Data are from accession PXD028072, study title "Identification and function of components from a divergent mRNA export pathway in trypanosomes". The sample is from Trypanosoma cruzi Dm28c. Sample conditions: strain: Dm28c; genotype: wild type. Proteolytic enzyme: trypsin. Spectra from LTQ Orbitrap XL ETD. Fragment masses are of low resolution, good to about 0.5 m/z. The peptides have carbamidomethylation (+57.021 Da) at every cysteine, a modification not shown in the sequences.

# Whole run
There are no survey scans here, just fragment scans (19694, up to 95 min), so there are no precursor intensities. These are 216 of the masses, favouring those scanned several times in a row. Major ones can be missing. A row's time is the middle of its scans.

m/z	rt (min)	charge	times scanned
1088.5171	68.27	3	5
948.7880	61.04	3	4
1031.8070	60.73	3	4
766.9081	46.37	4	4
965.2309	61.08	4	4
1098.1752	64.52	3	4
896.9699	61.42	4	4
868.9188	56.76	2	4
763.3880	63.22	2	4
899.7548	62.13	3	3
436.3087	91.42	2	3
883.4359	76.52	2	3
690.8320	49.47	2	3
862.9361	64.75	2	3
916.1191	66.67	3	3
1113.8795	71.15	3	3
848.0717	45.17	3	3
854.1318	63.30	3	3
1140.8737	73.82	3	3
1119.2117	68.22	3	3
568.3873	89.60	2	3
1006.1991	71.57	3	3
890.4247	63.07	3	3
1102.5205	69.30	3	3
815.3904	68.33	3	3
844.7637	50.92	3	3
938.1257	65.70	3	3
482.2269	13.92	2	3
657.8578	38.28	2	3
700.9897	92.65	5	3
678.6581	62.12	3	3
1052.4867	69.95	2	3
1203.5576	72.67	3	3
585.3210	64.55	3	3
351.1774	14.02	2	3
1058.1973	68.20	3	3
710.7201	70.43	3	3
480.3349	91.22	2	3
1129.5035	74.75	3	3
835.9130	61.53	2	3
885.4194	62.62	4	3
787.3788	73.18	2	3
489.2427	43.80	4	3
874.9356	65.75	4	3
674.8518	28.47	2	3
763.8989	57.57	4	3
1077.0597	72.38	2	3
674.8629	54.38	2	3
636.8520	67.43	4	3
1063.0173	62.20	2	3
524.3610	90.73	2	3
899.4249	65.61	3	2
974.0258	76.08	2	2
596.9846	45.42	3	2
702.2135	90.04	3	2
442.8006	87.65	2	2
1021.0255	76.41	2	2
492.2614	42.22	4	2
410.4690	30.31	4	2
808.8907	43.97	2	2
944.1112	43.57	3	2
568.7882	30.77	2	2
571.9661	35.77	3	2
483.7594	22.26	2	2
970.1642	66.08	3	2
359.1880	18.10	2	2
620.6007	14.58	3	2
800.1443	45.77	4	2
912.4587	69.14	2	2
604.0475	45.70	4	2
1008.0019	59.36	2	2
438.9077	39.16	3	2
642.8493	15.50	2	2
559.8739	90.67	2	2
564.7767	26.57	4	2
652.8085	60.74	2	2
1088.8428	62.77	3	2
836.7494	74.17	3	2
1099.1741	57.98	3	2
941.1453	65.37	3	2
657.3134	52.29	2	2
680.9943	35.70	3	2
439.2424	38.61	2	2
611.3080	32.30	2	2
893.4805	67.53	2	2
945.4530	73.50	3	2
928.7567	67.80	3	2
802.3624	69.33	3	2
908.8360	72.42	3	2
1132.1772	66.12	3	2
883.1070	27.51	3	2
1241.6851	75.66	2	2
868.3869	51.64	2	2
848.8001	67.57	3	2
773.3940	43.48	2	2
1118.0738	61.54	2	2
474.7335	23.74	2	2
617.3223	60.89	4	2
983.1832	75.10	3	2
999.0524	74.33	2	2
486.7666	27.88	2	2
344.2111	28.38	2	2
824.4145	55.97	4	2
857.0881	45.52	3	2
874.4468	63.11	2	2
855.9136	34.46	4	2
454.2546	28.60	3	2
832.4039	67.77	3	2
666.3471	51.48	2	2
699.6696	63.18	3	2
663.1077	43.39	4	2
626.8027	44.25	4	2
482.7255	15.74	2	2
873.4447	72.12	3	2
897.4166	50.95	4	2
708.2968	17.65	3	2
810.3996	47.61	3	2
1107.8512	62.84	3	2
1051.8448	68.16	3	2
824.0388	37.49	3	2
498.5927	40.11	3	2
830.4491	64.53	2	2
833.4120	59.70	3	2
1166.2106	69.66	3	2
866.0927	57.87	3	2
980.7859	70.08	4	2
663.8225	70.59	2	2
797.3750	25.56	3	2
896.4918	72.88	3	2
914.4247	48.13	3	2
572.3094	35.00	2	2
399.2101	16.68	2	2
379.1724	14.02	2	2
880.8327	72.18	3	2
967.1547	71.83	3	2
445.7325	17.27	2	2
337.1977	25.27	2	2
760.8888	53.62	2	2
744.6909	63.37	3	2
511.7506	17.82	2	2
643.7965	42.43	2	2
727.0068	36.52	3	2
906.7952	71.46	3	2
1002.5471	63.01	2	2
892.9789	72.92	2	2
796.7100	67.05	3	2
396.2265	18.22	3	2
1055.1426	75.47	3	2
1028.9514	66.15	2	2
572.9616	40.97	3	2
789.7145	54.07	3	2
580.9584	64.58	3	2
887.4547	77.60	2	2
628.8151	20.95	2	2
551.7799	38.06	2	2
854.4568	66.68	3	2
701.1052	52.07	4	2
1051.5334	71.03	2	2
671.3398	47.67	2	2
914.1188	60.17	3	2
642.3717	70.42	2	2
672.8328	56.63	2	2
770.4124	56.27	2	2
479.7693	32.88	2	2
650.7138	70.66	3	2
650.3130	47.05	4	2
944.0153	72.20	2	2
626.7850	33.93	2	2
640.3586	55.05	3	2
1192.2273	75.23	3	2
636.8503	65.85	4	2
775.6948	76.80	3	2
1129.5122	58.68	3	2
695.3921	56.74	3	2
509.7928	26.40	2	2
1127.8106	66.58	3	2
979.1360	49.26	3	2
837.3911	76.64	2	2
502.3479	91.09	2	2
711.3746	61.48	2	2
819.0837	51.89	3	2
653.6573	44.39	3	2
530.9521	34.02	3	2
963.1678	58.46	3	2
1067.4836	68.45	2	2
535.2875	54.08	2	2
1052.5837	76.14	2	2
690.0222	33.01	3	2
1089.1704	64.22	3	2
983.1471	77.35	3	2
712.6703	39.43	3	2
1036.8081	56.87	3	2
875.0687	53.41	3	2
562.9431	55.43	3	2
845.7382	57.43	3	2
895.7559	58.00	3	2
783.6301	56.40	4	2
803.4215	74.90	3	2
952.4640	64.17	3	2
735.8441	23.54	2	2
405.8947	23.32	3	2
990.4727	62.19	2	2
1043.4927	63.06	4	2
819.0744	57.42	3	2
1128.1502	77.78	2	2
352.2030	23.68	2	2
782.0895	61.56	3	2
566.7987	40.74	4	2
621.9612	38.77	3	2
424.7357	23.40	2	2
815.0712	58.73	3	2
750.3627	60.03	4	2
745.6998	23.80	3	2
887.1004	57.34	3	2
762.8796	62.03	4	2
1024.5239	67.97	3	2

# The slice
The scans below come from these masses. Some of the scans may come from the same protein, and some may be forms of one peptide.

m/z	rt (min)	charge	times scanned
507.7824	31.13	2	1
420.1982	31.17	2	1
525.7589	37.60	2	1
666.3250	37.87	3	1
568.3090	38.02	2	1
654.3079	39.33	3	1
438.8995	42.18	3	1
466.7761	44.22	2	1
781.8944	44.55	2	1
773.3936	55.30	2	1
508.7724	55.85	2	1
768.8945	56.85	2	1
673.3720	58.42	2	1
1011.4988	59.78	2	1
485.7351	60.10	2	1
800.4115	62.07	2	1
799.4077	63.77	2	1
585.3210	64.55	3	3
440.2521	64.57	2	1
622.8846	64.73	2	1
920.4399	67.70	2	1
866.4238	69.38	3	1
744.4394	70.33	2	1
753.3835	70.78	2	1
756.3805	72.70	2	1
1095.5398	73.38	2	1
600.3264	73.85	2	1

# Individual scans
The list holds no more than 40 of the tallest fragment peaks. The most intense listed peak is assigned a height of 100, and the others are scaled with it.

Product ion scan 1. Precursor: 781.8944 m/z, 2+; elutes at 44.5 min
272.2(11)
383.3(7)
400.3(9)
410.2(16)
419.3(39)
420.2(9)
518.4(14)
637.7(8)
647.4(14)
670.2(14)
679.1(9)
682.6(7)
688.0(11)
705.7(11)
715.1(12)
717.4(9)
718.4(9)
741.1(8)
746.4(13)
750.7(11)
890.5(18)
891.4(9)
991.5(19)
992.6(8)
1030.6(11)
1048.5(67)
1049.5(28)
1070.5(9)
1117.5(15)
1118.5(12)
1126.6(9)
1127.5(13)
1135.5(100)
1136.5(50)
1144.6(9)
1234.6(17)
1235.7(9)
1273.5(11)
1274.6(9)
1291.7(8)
Shortlist:
- LGGTVSGTNEEVFPR - 0.99
Ion assignments:
- 272.2: y2
- 400.3: a5
- 410.2: b5-H2O
- 419.3: y3
- 420.2: y3 13C
- 518.4: y4
- 647.4: y5
- 688.0: y13-H2O^2
- 890.5: y7
- 891.4: y7 13C
- 991.5: y8
- 992.6: y8 13C
- 1030.6: y9-H2O
- 1048.5: y9
- 1049.5: y9 13C
- 1117.5: y10-H2O
- 1126.6: b12-H2O
- 1127.5: b12-NH3
- 1135.5: y10
- 1136.5: y10 13C
- 1144.6: b12
- 1234.6: y11
- 1235.7: y11 13C
- 1273.5: b13-H2O
- 1291.7: b13

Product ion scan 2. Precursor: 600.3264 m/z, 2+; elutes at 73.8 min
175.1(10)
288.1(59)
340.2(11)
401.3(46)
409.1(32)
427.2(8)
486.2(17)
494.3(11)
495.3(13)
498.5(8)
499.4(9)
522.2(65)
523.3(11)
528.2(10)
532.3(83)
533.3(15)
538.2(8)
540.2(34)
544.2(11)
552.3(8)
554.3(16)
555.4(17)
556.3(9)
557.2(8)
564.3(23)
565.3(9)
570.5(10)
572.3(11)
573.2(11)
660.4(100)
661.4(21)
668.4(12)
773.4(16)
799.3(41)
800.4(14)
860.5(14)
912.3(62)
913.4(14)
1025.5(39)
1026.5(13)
Shortlist:
- [-17.0265]-QVESLQMLLR - 0.99
Ion assignments:
- 175.1: y1
- 288.1: y2
- 340.2: b3
- 401.3: y3
- 409.1: b4-H2O
- 427.2: b4
- 495.3: y8^2
- 522.2: b5-H2O
- 523.3: b5-H2O 13C
- 532.3: y4
- 533.3: y4 13C
- 540.2: b5
- 660.4: y5
- 661.4: y5 13C
- 668.4: b6
- 773.4: y6
- 799.3: b7
- 800.4: b7 13C
- 860.5: y7
- 912.3: b8
- 913.4: b8 13C
- 1025.5: b9
- 1026.5: b9 13C

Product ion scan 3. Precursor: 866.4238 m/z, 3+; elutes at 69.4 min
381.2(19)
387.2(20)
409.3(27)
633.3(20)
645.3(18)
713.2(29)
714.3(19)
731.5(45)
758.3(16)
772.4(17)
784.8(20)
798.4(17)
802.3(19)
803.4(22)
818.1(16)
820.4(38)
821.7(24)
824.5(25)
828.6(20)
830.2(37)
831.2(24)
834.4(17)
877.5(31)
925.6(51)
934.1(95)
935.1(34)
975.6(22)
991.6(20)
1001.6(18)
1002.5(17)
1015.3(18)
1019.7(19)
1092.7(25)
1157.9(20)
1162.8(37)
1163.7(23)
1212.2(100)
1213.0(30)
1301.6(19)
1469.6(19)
Shortlist:
- GTGVVMSVPSDSPDDYINFTQLVR - 0.90
Ion assignments:
- 387.2: y3
- 731.5: b8
- 784.8: y13^2
- 828.6: b9
- 877.5: y7
- 934.1: y16^2
- 991.6: b19^2
- 1092.7: y19^2
- 1162.8: b22^2
- 1212.2: b23^2

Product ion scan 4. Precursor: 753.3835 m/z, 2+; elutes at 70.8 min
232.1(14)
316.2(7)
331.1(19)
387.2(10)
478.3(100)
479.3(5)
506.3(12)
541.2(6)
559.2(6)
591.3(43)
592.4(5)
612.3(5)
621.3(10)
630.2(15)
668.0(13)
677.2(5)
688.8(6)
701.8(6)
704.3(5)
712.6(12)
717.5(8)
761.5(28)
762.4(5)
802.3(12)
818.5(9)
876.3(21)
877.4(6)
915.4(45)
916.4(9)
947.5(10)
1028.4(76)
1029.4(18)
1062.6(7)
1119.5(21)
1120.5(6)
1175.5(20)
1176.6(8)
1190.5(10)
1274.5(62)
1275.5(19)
Shortlist:
- [+42.0106]-SSVAGDADGLLFVGR - 0.99
Ion assignments:
- 232.1: y2
- 316.2: b3
- 331.1: y3
- 387.2: b4
- 478.3: y4
- 479.3: y4 13C
- 541.2: b6-H2O
- 559.2: b6
- 591.3: y5
- 592.4: y5 13C
- 612.3: b7-H2O
- 630.2: b7
- 688.8: y14^2
- 704.3: y6
- 761.5: y7
- 762.4: y7 13C
- 802.3: b9
- 876.3: y8
- 877.4: y8 13C
- 915.4: b10
- 916.4: b10 13C
- 947.5: y9
- 1028.4: b11
- 1029.4: b11 13C
- 1062.6: y10
- 1119.5: y11
- 1120.5: y11 13C
- 1175.5: b12
- 1176.6: b12 13C
- 1190.5: y12
- 1274.5: b13
- 1275.5: b13 13C

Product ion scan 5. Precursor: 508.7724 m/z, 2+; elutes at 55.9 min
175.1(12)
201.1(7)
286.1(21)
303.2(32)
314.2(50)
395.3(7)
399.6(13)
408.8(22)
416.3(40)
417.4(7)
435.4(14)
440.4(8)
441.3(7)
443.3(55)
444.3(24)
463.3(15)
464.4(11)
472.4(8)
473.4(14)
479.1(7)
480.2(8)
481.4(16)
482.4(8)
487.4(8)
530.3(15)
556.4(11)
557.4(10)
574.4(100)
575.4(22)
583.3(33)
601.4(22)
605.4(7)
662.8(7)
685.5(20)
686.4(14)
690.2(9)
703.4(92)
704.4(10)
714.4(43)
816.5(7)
Shortlist:
- [+42.0106]-SALESALQR - 0.99
Ion assignments:
- 175.1: y1
- 201.1: b2
- 286.1: a3 or y2-NH3
- 303.2: y2
- 314.2: b3
- 408.8: y7^2
- 416.3: y3
- 417.4: y3 13C
- 435.4: y8-H2O^2
- 443.3: b4
- 487.4: y4
- 530.3: b5
- 556.4: y5-H2O
- 574.4: y5
- 575.4: y5 13C
- 583.3: b6-H2O
- 601.4: b6
- 703.4: y6
- 704.4: y6 13C
- 714.4: b7
- 816.5: y7

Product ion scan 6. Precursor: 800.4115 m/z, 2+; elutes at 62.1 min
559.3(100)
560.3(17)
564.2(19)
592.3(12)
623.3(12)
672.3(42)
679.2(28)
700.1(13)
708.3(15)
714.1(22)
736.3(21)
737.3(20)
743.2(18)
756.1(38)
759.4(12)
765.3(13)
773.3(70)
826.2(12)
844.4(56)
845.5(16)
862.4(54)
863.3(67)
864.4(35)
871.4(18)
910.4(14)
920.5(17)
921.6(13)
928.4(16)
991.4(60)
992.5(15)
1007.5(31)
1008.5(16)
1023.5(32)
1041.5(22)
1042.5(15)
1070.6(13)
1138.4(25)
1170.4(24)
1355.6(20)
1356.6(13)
Shortlist:
- FVSQFFATLPTDAR - 0.90
Ion assignments:
- 559.3: y5
- 560.3: y5 13C
- 592.3: b5-NH3
- 672.3: y6
- 756.1: b6
- 773.3: y7
- 844.4: y8
- 845.5: y8 13C
- 910.4: b8-H2O
- 928.4: b8
- 991.4: y9
- 992.5: y9 13C
- 1023.5: b9-H2O
- 1041.5: b9
- 1042.5: b9 13C
- 1138.4: y10 or b10

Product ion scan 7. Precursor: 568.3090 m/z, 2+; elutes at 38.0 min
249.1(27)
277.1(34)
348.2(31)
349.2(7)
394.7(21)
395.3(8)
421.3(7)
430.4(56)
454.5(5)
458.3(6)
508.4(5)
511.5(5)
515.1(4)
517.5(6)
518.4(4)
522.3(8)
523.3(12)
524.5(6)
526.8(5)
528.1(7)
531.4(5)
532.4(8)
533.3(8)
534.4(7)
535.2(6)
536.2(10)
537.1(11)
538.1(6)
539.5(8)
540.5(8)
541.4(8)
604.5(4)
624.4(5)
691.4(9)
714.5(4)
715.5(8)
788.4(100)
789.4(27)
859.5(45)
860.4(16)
Shortlist:
- LYAPSSSVGVR - 0.99
Ion assignments:
- 249.1: a2
- 277.1: b2
- 348.2: b3
- 394.7: y8^2
- 430.4: y4 or y9^2
- 532.4: b5
- 604.5: y6
- 691.4: y7
- 788.4: y8
- 789.4: y8 13C
- 859.5: y9
- 860.4: y9 13C

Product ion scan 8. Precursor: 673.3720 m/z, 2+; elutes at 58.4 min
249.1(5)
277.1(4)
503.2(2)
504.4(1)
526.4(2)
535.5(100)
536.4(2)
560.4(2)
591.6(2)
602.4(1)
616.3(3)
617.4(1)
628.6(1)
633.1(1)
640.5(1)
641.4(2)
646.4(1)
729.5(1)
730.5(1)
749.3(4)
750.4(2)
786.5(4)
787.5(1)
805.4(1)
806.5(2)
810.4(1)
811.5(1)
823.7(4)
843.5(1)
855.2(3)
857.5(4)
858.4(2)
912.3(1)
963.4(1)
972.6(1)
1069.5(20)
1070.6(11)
Shortlist:
- YIPDAGLLNEIK - 0.99
Ion assignments:
- 249.1: a2
- 277.1: b2
- 503.2: y4
- 504.4: y4 13C
- 526.4: y10-H2O^2
- 535.5: y10^2
- 616.3: y5
- 786.5: y7
- 787.5: y7 13C
- 843.5: b8
- 857.5: y8
- 858.4: y8 13C
- 1069.5: y10
- 1070.6: y10 13C

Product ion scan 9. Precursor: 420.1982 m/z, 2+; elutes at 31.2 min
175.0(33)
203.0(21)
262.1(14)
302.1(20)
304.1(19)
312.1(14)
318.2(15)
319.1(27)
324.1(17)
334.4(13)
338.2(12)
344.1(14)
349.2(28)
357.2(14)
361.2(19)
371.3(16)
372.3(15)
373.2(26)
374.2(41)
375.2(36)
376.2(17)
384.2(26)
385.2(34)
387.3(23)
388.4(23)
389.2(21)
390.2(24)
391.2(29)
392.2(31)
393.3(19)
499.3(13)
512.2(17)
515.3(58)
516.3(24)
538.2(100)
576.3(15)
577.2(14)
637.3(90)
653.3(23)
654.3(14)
Shortlist:
- SDVEFSR - 0.95
Ion assignments:
- 175.0: y1 or a2
- 203.0: b2
- 262.1: y2
- 302.1: b3
- 319.1: y5^2
- 391.2: y3-H2O
- 392.2: y3-NH3
- 538.2: y4
- 637.3: y5

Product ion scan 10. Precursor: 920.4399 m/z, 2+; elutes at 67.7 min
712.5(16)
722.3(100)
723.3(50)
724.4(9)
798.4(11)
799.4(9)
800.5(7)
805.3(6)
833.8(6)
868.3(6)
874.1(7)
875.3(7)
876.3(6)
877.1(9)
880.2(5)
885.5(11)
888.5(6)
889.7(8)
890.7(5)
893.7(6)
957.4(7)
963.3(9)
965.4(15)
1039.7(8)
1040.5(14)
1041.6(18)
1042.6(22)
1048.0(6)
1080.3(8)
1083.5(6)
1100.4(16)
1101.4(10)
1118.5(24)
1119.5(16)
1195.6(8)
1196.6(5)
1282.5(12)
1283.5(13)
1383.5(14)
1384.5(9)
Shortlist:
- LMVLTSDDGWPYTWR - 0.99
Ion assignments:
- 722.3: y5
- 723.3: y5 13C
- 798.4: y13^2
- 875.3: b8
- 965.4: y7
- 1080.3: y8
- 1100.4: b10-H2O
- 1101.4: b10-H2O 13C
- 1118.5: b10
- 1119.5: b10 13C
- 1195.6: y9
- 1196.6: y9 13C
- 1282.5: y10
- 1383.5: y11
- 1384.5: y11 13C

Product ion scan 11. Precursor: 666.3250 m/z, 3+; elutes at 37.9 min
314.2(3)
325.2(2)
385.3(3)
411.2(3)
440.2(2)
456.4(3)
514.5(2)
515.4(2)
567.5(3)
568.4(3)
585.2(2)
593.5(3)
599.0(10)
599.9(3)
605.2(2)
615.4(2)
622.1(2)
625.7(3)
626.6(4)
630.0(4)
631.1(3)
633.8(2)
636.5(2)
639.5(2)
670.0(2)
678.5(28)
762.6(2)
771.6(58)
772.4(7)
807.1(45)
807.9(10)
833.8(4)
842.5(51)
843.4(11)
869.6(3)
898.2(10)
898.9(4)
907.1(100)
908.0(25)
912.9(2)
Shortlist: unknown

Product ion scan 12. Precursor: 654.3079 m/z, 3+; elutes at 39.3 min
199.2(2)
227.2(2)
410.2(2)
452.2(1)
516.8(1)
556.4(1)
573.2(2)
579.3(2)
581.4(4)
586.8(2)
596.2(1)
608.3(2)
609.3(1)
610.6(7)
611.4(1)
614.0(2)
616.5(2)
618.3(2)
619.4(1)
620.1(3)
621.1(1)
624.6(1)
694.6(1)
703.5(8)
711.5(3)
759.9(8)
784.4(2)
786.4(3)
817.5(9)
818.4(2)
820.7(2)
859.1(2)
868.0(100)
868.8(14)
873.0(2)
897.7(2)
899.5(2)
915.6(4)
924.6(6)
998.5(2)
Shortlist:
- IITDIEDEENREAEER - 0.99
Ion assignments:
- 199.2: a2
- 227.2: b2
- 581.4: y9^2
- 703.5: y11^2
- 759.9: y12^2
- 817.5: y13^2
- 859.1: y14-H2O^2
- 868.0: y14^2
- 915.6: y15-H2O^2
- 924.6: y15^2

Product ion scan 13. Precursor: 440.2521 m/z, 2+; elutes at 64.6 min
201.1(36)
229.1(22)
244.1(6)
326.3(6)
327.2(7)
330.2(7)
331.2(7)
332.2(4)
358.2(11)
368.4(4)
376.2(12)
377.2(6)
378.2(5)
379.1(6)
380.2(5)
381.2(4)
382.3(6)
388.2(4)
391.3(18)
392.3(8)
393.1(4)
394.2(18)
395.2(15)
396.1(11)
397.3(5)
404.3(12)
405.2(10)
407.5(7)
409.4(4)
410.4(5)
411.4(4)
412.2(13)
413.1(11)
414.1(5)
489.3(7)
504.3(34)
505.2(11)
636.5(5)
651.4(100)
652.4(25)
Shortlist:
- DLFLFPK - 0.99
Ion assignments:
- 201.1: a2
- 229.1: b2
- 244.1: y2
- 326.3: y5^2
- 358.2: b3-H2O
- 376.2: b3
- 391.3: y3
- 489.3: b4
- 504.3: y4
- 505.2: y4 13C
- 651.4: y5
- 652.4: y5 13C

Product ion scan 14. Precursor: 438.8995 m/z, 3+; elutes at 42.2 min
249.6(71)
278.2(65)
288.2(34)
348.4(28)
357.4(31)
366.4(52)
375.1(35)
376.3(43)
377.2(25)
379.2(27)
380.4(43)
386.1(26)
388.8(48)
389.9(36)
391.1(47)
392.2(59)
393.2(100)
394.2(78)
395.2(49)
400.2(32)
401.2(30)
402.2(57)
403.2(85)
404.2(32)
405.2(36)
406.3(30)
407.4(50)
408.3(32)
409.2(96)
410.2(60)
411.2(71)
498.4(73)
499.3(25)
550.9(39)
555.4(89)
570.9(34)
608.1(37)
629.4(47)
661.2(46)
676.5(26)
Shortlist:
- ERMDEVGPILR - 0.65
- DRMEDLGPLLR - 0.25
More than one sequence is compatible with the scan.
Ion assignments (best match):
- 278.2: y5^2
- 288.2: y2
- 392.2: y7^2
- 409.2: b7^2
- 498.4: y4
- 499.3: y4 13C
- 555.4: y5
- 570.9: b10^2
- 661.2: b5

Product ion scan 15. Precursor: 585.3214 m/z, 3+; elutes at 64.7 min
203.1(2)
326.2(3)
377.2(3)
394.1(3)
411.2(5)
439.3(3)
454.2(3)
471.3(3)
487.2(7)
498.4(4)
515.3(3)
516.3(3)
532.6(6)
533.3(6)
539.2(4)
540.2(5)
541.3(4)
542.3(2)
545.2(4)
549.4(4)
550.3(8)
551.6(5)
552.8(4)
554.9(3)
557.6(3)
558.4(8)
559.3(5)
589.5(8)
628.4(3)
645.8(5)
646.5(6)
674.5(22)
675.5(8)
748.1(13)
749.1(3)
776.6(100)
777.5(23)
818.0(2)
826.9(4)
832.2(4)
Shortlist:
- TTGFGLIYDDLAALKR - 0.99
Ion assignments:
- 203.1: b2
- 487.2: y4
- 558.4: y5
- 589.5: y10^2
- 674.5: y12^2
- 748.1: y13^2
- 776.6: y14^2
- 826.9: y15^2

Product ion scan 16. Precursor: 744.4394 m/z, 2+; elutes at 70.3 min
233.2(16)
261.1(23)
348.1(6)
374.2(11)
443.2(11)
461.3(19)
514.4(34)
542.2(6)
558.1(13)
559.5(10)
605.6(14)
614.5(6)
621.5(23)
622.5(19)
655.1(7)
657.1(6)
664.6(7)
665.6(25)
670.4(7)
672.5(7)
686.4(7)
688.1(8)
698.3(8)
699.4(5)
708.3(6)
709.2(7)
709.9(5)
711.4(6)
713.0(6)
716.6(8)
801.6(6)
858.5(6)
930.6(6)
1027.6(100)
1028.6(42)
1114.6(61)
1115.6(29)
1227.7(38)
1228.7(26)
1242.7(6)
Shortlist:
- IFLSPEEISLLVK - 0.99
Ion assignments:
- 233.2: a2
- 261.1: b2
- 374.2: b3
- 443.2: b4-H2O
- 461.3: b4
- 514.4: y9^2
- 558.1: y10^2 or b5
- 559.5: y5
- 605.6: y11-H2O^2
- 614.5: y11^2
- 670.4: b6-NH3
- 672.5: y6
- 688.1: y12^2
- 801.6: y7
- 930.6: y8
- 1027.6: y9
- 1028.6: y9 13C
- 1114.6: y10
- 1115.6: y10 13C
- 1227.7: y11
- 1228.7: y11 13C
- 1242.7: b11

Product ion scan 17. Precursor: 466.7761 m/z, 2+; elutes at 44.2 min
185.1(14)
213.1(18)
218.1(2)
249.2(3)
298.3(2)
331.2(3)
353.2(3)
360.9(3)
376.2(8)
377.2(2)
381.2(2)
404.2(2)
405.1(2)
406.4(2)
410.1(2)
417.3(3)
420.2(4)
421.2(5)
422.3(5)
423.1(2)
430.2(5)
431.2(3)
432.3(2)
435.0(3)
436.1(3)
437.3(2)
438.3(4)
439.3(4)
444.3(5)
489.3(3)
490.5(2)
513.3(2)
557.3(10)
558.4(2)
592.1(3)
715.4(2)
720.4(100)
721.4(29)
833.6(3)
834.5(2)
Shortlist:
- VLYIPEAK - 0.99
Ion assignments:
- 185.1: a2
- 213.1: b2
- 218.1: y2
- 376.2: b3
- 377.2: b3 13C
- 417.3: y7^2
- 444.3: y4
- 489.3: b4
- 557.3: y5
- 715.4: b6
- 720.4: y6
- 721.4: y6 13C
- 833.6: y7
- 834.5: y7 13C

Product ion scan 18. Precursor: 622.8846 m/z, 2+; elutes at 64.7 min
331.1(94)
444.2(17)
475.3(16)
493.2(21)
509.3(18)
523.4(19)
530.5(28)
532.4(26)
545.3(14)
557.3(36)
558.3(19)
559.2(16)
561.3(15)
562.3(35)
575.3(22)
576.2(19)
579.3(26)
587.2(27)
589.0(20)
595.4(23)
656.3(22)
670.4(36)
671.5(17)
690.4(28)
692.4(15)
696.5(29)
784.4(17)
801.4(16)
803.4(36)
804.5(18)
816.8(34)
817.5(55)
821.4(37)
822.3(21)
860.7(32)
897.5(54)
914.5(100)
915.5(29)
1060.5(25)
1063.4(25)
Shortlist:
- ALYNLLLISPK - 0.99
Ion assignments:
- 331.1: y3
- 444.2: y4
- 557.3: y5
- 575.3: b5
- 670.4: y6
- 671.5: y6 13C
- 784.4: b7-NH3
- 801.4: b7
- 897.5: y8
- 914.5: b8
- 915.5: b8 13C
- 1060.5: y9

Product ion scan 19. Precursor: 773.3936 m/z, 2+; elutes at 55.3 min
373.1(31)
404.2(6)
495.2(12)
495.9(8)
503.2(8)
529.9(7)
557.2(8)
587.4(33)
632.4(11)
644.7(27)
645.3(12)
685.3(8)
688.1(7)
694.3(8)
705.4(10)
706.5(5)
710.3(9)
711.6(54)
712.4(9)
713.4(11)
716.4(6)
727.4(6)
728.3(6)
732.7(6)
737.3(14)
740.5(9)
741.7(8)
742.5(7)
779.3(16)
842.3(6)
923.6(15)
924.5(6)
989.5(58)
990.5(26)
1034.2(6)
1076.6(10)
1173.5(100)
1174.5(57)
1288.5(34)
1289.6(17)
Shortlist:
- TGVDPSPLFEVEGAK - 0.99
Ion assignments:
- 373.1: b4
- 404.2: y4
- 495.2: y9^2
- 503.2: y5
- 529.9: y10-H2O^2
- 557.2: b6
- 587.4: y11^2
- 632.4: y6
- 644.7: y12^2
- 685.3: y13-H2O^2
- 694.3: y13^2
- 779.3: y7
- 989.5: y9
- 990.5: y9 13C
- 1076.6: y10
- 1173.5: y11
- 1174.5: y11 13C
- 1288.5: y12
- 1289.6: y12 13C

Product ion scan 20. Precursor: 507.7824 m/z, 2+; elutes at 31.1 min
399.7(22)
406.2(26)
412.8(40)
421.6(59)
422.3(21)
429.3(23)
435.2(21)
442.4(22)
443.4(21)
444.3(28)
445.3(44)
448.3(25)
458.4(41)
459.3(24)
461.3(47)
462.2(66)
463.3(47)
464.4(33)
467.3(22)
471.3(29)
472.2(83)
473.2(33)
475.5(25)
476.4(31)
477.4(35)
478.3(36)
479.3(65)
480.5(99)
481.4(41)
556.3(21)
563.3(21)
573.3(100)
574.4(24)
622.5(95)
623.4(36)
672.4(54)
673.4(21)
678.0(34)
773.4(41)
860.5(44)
Shortlist:
- GPSTVQNALK - 0.99
Ion assignments:
- 445.3: y4
- 479.3: y9^2
- 556.3: y5-NH3
- 573.3: y5
- 574.4: y5 13C
- 672.4: y6
- 673.4: y6 13C
- 773.4: y7
- 860.5: y8

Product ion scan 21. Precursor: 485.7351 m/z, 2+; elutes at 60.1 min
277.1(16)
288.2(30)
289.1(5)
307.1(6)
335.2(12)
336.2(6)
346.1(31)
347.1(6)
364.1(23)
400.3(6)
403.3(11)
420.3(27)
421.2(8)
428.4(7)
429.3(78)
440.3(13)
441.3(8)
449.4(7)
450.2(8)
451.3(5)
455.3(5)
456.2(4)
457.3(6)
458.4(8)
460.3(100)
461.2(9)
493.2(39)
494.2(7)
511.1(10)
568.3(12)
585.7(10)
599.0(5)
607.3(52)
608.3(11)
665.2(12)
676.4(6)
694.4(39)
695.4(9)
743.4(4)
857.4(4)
Shortlist:
- [+42.0106]-AYSFGDLR - 0.99
Ion assignments:
- 277.1: b2
- 288.2: y2
- 346.1: b3-H2O
- 364.1: b3
- 403.3: y3
- 420.3: y7-H2O^2
- 429.3: y7^2
- 460.3: y4
- 461.2: y4 13C
- 493.2: b4-H2O
- 511.1: b4
- 568.3: b5
- 607.3: y5
- 608.3: y5 13C
- 665.2: b6-H2O
- 676.4: y6-H2O
- 694.4: y6
- 695.4: y6 13C
- 857.4: y7

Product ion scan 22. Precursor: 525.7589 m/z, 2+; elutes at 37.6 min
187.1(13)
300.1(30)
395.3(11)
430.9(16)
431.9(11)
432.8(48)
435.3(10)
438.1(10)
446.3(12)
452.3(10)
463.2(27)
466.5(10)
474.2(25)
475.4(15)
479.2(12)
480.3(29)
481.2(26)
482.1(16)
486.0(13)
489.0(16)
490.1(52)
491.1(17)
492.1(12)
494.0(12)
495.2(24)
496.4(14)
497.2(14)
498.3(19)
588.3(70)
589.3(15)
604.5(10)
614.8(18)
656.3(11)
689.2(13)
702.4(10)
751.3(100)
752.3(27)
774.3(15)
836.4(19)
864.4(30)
Shortlist:
- DALYNPTEK - 0.99
Ion assignments:
- 187.1: b2
- 300.1: b3
- 432.8: y7^2
- 435.3: a4
- 463.2: b4
- 474.2: y4
- 588.3: y5
- 589.3: y5 13C
- 656.3: b6-H2O
- 751.3: y6
- 752.3: y6 13C
- 864.4: y7

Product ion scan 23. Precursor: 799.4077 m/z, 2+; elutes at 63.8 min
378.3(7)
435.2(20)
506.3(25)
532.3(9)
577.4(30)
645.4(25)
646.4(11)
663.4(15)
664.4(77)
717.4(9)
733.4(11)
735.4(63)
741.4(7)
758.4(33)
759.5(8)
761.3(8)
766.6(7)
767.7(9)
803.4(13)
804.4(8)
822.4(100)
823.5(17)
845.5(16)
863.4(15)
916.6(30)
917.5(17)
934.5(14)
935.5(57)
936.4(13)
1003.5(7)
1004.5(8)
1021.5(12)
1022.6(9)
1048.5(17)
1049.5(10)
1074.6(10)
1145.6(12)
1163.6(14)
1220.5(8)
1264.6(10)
Shortlist:
- SFVSELLSASAAGSSGK - 0.99
Ion assignments:
- 378.3: y4
- 435.2: y5
- 506.3: y6
- 532.3: b5-H2O
- 577.4: y7
- 645.4: b6-H2O
- 646.4: b6-H2O 13C
- 663.4: b6
- 664.4: y8
- 735.4: y9
- 758.4: b7-H2O
- 759.5: b7-H2O 13C
- 822.4: y10
- 823.5: y10 13C
- 845.5: b8-H2O
- 863.4: b8
- 916.6: b9-H2O
- 934.5: b9
- 935.5: y11
- 936.4: y11 13C
- 1003.5: b10-H2O
- 1021.5: b10
- 1022.6: b10 13C
- 1048.5: y12
- 1049.5: y12 13C
- 1074.6: b11-H2O
- 1145.6: b12-H2O
- 1163.6: b12
- 1220.5: b13
- 1264.6: y14

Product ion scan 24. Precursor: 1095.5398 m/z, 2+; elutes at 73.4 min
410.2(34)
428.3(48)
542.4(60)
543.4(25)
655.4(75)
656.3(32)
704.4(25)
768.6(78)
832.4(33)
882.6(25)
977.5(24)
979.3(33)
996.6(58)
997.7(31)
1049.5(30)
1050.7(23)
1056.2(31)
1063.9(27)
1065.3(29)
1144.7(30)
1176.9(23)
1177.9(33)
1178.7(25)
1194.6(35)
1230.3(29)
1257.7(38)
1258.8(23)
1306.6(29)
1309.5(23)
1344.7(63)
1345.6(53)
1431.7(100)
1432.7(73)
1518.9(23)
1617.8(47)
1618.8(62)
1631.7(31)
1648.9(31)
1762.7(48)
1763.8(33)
Shortlist:
- NDLTEWSSNFDLILNPSPK - 0.99
Ion assignments:
- 428.3: y4
- 542.4: y5
- 543.4: y5 13C
- 655.4: y6
- 656.3: y6 13C
- 768.6: y7
- 996.6: y9
- 997.7: y9 13C
- 1194.6: b10
- 1257.7: y11
- 1258.8: y11 13C
- 1309.5: b11
- 1344.7: y12
- 1345.6: y12 13C
- 1431.7: y13
- 1432.7: y13 13C
- 1617.8: y14
- 1648.9: b14
- 1762.7: b15
- 1763.8: b15 13C

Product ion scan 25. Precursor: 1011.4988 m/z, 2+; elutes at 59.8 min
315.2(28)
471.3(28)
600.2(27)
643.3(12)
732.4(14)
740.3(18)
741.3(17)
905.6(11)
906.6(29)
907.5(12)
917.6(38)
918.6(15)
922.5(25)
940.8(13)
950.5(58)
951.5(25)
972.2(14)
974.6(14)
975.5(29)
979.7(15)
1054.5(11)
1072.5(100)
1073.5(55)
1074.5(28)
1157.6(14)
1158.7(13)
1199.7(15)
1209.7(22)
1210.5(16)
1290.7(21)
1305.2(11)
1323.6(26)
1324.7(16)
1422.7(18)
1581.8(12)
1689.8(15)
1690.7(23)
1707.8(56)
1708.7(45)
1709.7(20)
Shortlist:
- [-17.0265]-QFIVEVNHPGWCGTVPAK - 0.99
Ion assignments:
- 315.2: y3
- 471.3: b4
- 732.4: y7
- 922.5: a8
- 950.5: b8
- 951.5: b8 13C
- 975.5: y9
- 1054.5: y10-H2O
- 1072.5: y10
- 1073.5: y10 13C
- 1209.7: y11
- 1210.5: y11 13C
- 1290.7: b11
- 1323.6: y12
- 1324.7: y12 13C
- 1422.7: y13
- 1689.8: b15-H2O
- 1690.7: b15-NH3
- 1707.8: b15
- 1708.7: b15 13C

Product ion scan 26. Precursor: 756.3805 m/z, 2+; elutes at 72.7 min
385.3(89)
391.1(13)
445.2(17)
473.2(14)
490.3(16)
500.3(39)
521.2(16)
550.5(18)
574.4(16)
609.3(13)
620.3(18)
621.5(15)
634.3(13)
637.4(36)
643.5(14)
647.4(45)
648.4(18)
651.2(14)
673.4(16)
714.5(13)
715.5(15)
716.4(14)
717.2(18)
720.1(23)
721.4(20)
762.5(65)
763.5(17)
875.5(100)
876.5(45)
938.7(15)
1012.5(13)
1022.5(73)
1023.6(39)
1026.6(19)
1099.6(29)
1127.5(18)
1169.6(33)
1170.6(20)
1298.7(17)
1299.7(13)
Shortlist:
- VNEFFIDFDPLR - 0.99
Ion assignments:
- 385.3: y3
- 473.2: b4-NH3
- 490.3: b4
- 500.3: y4
- 609.3: a5
- 620.3: b5-NH3
- 637.4: b5
- 647.4: y5
- 648.4: y5 13C
- 762.5: y6
- 763.5: y6 13C
- 875.5: y7
- 876.5: y7 13C
- 1012.5: b8
- 1022.5: y8
- 1023.6: y8 13C
- 1127.5: b9
- 1169.6: y9
- 1170.6: y9 13C
- 1298.7: y10
- 1299.7: y10 13C

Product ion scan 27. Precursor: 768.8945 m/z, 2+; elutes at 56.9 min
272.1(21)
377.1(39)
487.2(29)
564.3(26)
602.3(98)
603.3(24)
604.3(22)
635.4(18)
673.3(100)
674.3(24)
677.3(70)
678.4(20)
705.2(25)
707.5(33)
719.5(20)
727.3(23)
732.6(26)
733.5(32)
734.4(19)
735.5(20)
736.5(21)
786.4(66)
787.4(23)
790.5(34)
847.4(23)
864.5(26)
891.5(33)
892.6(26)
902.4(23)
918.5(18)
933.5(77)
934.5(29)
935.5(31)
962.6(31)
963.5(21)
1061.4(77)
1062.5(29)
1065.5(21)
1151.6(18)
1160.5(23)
Shortlist:
- VNYVQFLADTNPR - 0.99
Ion assignments:
- 272.1: y2
- 377.1: b3
- 487.2: y4
- 602.3: y5
- 603.3: y5 13C
- 604.3: b5
- 673.3: y6
- 674.3: y6 13C
- 719.5: y12^2
- 786.4: y7
- 787.4: y7 13C
- 847.4: b7-NH3
- 864.5: b7
- 918.5: b8-NH3
- 933.5: y8
- 934.5: y8 13C
- 935.5: b8
- 1061.4: y9
- 1062.5: y9 13C
- 1151.6: b10
- 1160.5: y10

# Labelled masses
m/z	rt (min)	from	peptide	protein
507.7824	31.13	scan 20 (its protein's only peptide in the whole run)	GPSTVQNALK	Vacuolar ATP synthase subunit d (V5BSS9) (rests on one peptide)
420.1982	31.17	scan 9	SDVEFSR	Putative glutamine aminotransferase (A0A2V2WFY1)
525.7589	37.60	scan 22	DALYNPTEK	EF-hand domain-containing protein (V5DT33)
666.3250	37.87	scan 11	unlabelled	-
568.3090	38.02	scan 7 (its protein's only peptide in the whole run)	LYAPSSSVGVR	Uncharacterized protein (V5D424) (rests on one peptide)
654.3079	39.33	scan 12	IITDIEDEENREAEER	Retrotransposon hot spot (RHS) protein (V5BBB7)
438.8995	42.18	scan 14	ERMDEVGPILR (uncertain)	-
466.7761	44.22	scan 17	VLYIPEAK	Retrotransposon hot spot (RHS) protein (V5BBB7)
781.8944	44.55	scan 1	LGGTVSGTNEEVFPR	EF-hand domain-containing protein (V5DT33)
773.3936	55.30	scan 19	TGVDPSPLFEVEGAK	leucine--tRNA ligase (V5B774)
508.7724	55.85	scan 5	[+42.0106]-SALESALQR	EF-hand domain-containing protein (V5DT33)
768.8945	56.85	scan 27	VNYVQFLADTNPR	EF-hand domain-containing protein (V5DT33)
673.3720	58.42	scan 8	YIPDAGLLNEIK	Retrotransposon hot spot (RHS) protein (V5BBB7)
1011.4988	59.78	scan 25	[-17.0265]-QFIVEVNHPGWCGTVPAK	40S ribosomal protein S24 (Q4DW38)
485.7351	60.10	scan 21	[+42.0106]-AYSFGDLR	Putative glutamine aminotransferase (A0A2V2WFY1)
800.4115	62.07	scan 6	FVSQFFATLPTDAR	CCAAT-binding factor domain-containing protein (V5DHD7)
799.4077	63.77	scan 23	SFVSELLSASAAGSSGK	Putative glutamine aminotransferase (A0A2V2WFY1)
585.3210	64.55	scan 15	TTGFGLIYDDLAALKR	40S ribosomal protein S24 (Q4DW38)
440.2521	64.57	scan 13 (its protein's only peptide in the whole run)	DLFLFPK	CRAL-TRIO domain-containing protein (V5BCV8) (rests on one peptide)
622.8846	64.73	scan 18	ALYNLLLISPK	CCAAT-binding factor domain-containing protein (V5DHD7)
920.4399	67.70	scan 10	LMVLTSDDGWPYTWR	Retrotransposon hot spot (RHS) protein (V5BBB7)
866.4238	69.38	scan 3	GTGVVMSVPSDSPDDYINFTQLVR	leucine--tRNA ligase (V5B774)
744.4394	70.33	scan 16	IFLSPEEISLLVK	EF-hand domain-containing protein (V5DT33)
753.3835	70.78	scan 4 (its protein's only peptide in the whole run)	[+42.0106]-SSVAGDADGLLFVGR	Radial spoke protein RSP9 (A0A2V2W9W9) (rests on one peptide)
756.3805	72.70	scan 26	VNEFFIDFDPLR	EF-hand domain-containing protein (V5DT33)
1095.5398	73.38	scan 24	NDLTEWSSNFDLILNPSPK	Retrotransposon hot spot (RHS) protein (V5BBB7)
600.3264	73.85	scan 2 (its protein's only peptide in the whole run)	[-17.0265]-QVESLQMLLR	GOLD domain-containing protein (V5BK13) (rests on one peptide)

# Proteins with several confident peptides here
- Scans 1, 5, 16, 22, 26 and 27: 6 peptides of EF-hand domain-containing protein (TCDM_00671, V5DT33). These scans cover residues 2-10, 298-325, 410-422, 501-512 and 595-603 of its 969 residues.
- Scans 3 and 19: 2 peptides of leucine--tRNA ligase (TCDM_08673, V5B774). These scans cover residues 344-358 and 387-410 of its 1076 residues.
- Scans 6 and 18: 2 peptides of CCAAT-binding factor domain-containing protein (TCDM_04510, V5DHD7). These scans cover residues 136-149 and 375-385 of its 799 residues.
- Scans 8, 10, 12, 17 and 24: 5 peptides of Retrotransposon hot spot (RHS) protein (TCDM_06700, V5BBB7). These scans cover residues 171-186, 256-267, 407-421, 445-463 and 802-809 of its 942 residues.
- Scans 9, 21 and 23: 3 peptides of Putative glutamine aminotransferase (C3747_114g65, A0A2V2WFY1). These scans cover residues 2-9, 23-39 and 361-367 of its 417 residues.
- Scans 15 and 25: 2 peptides of 40S ribosomal protein S24 (Tc00.1047053507681.150, Q4DW38). These scans cover residues 27-44 and 76-91 of its 137 residues.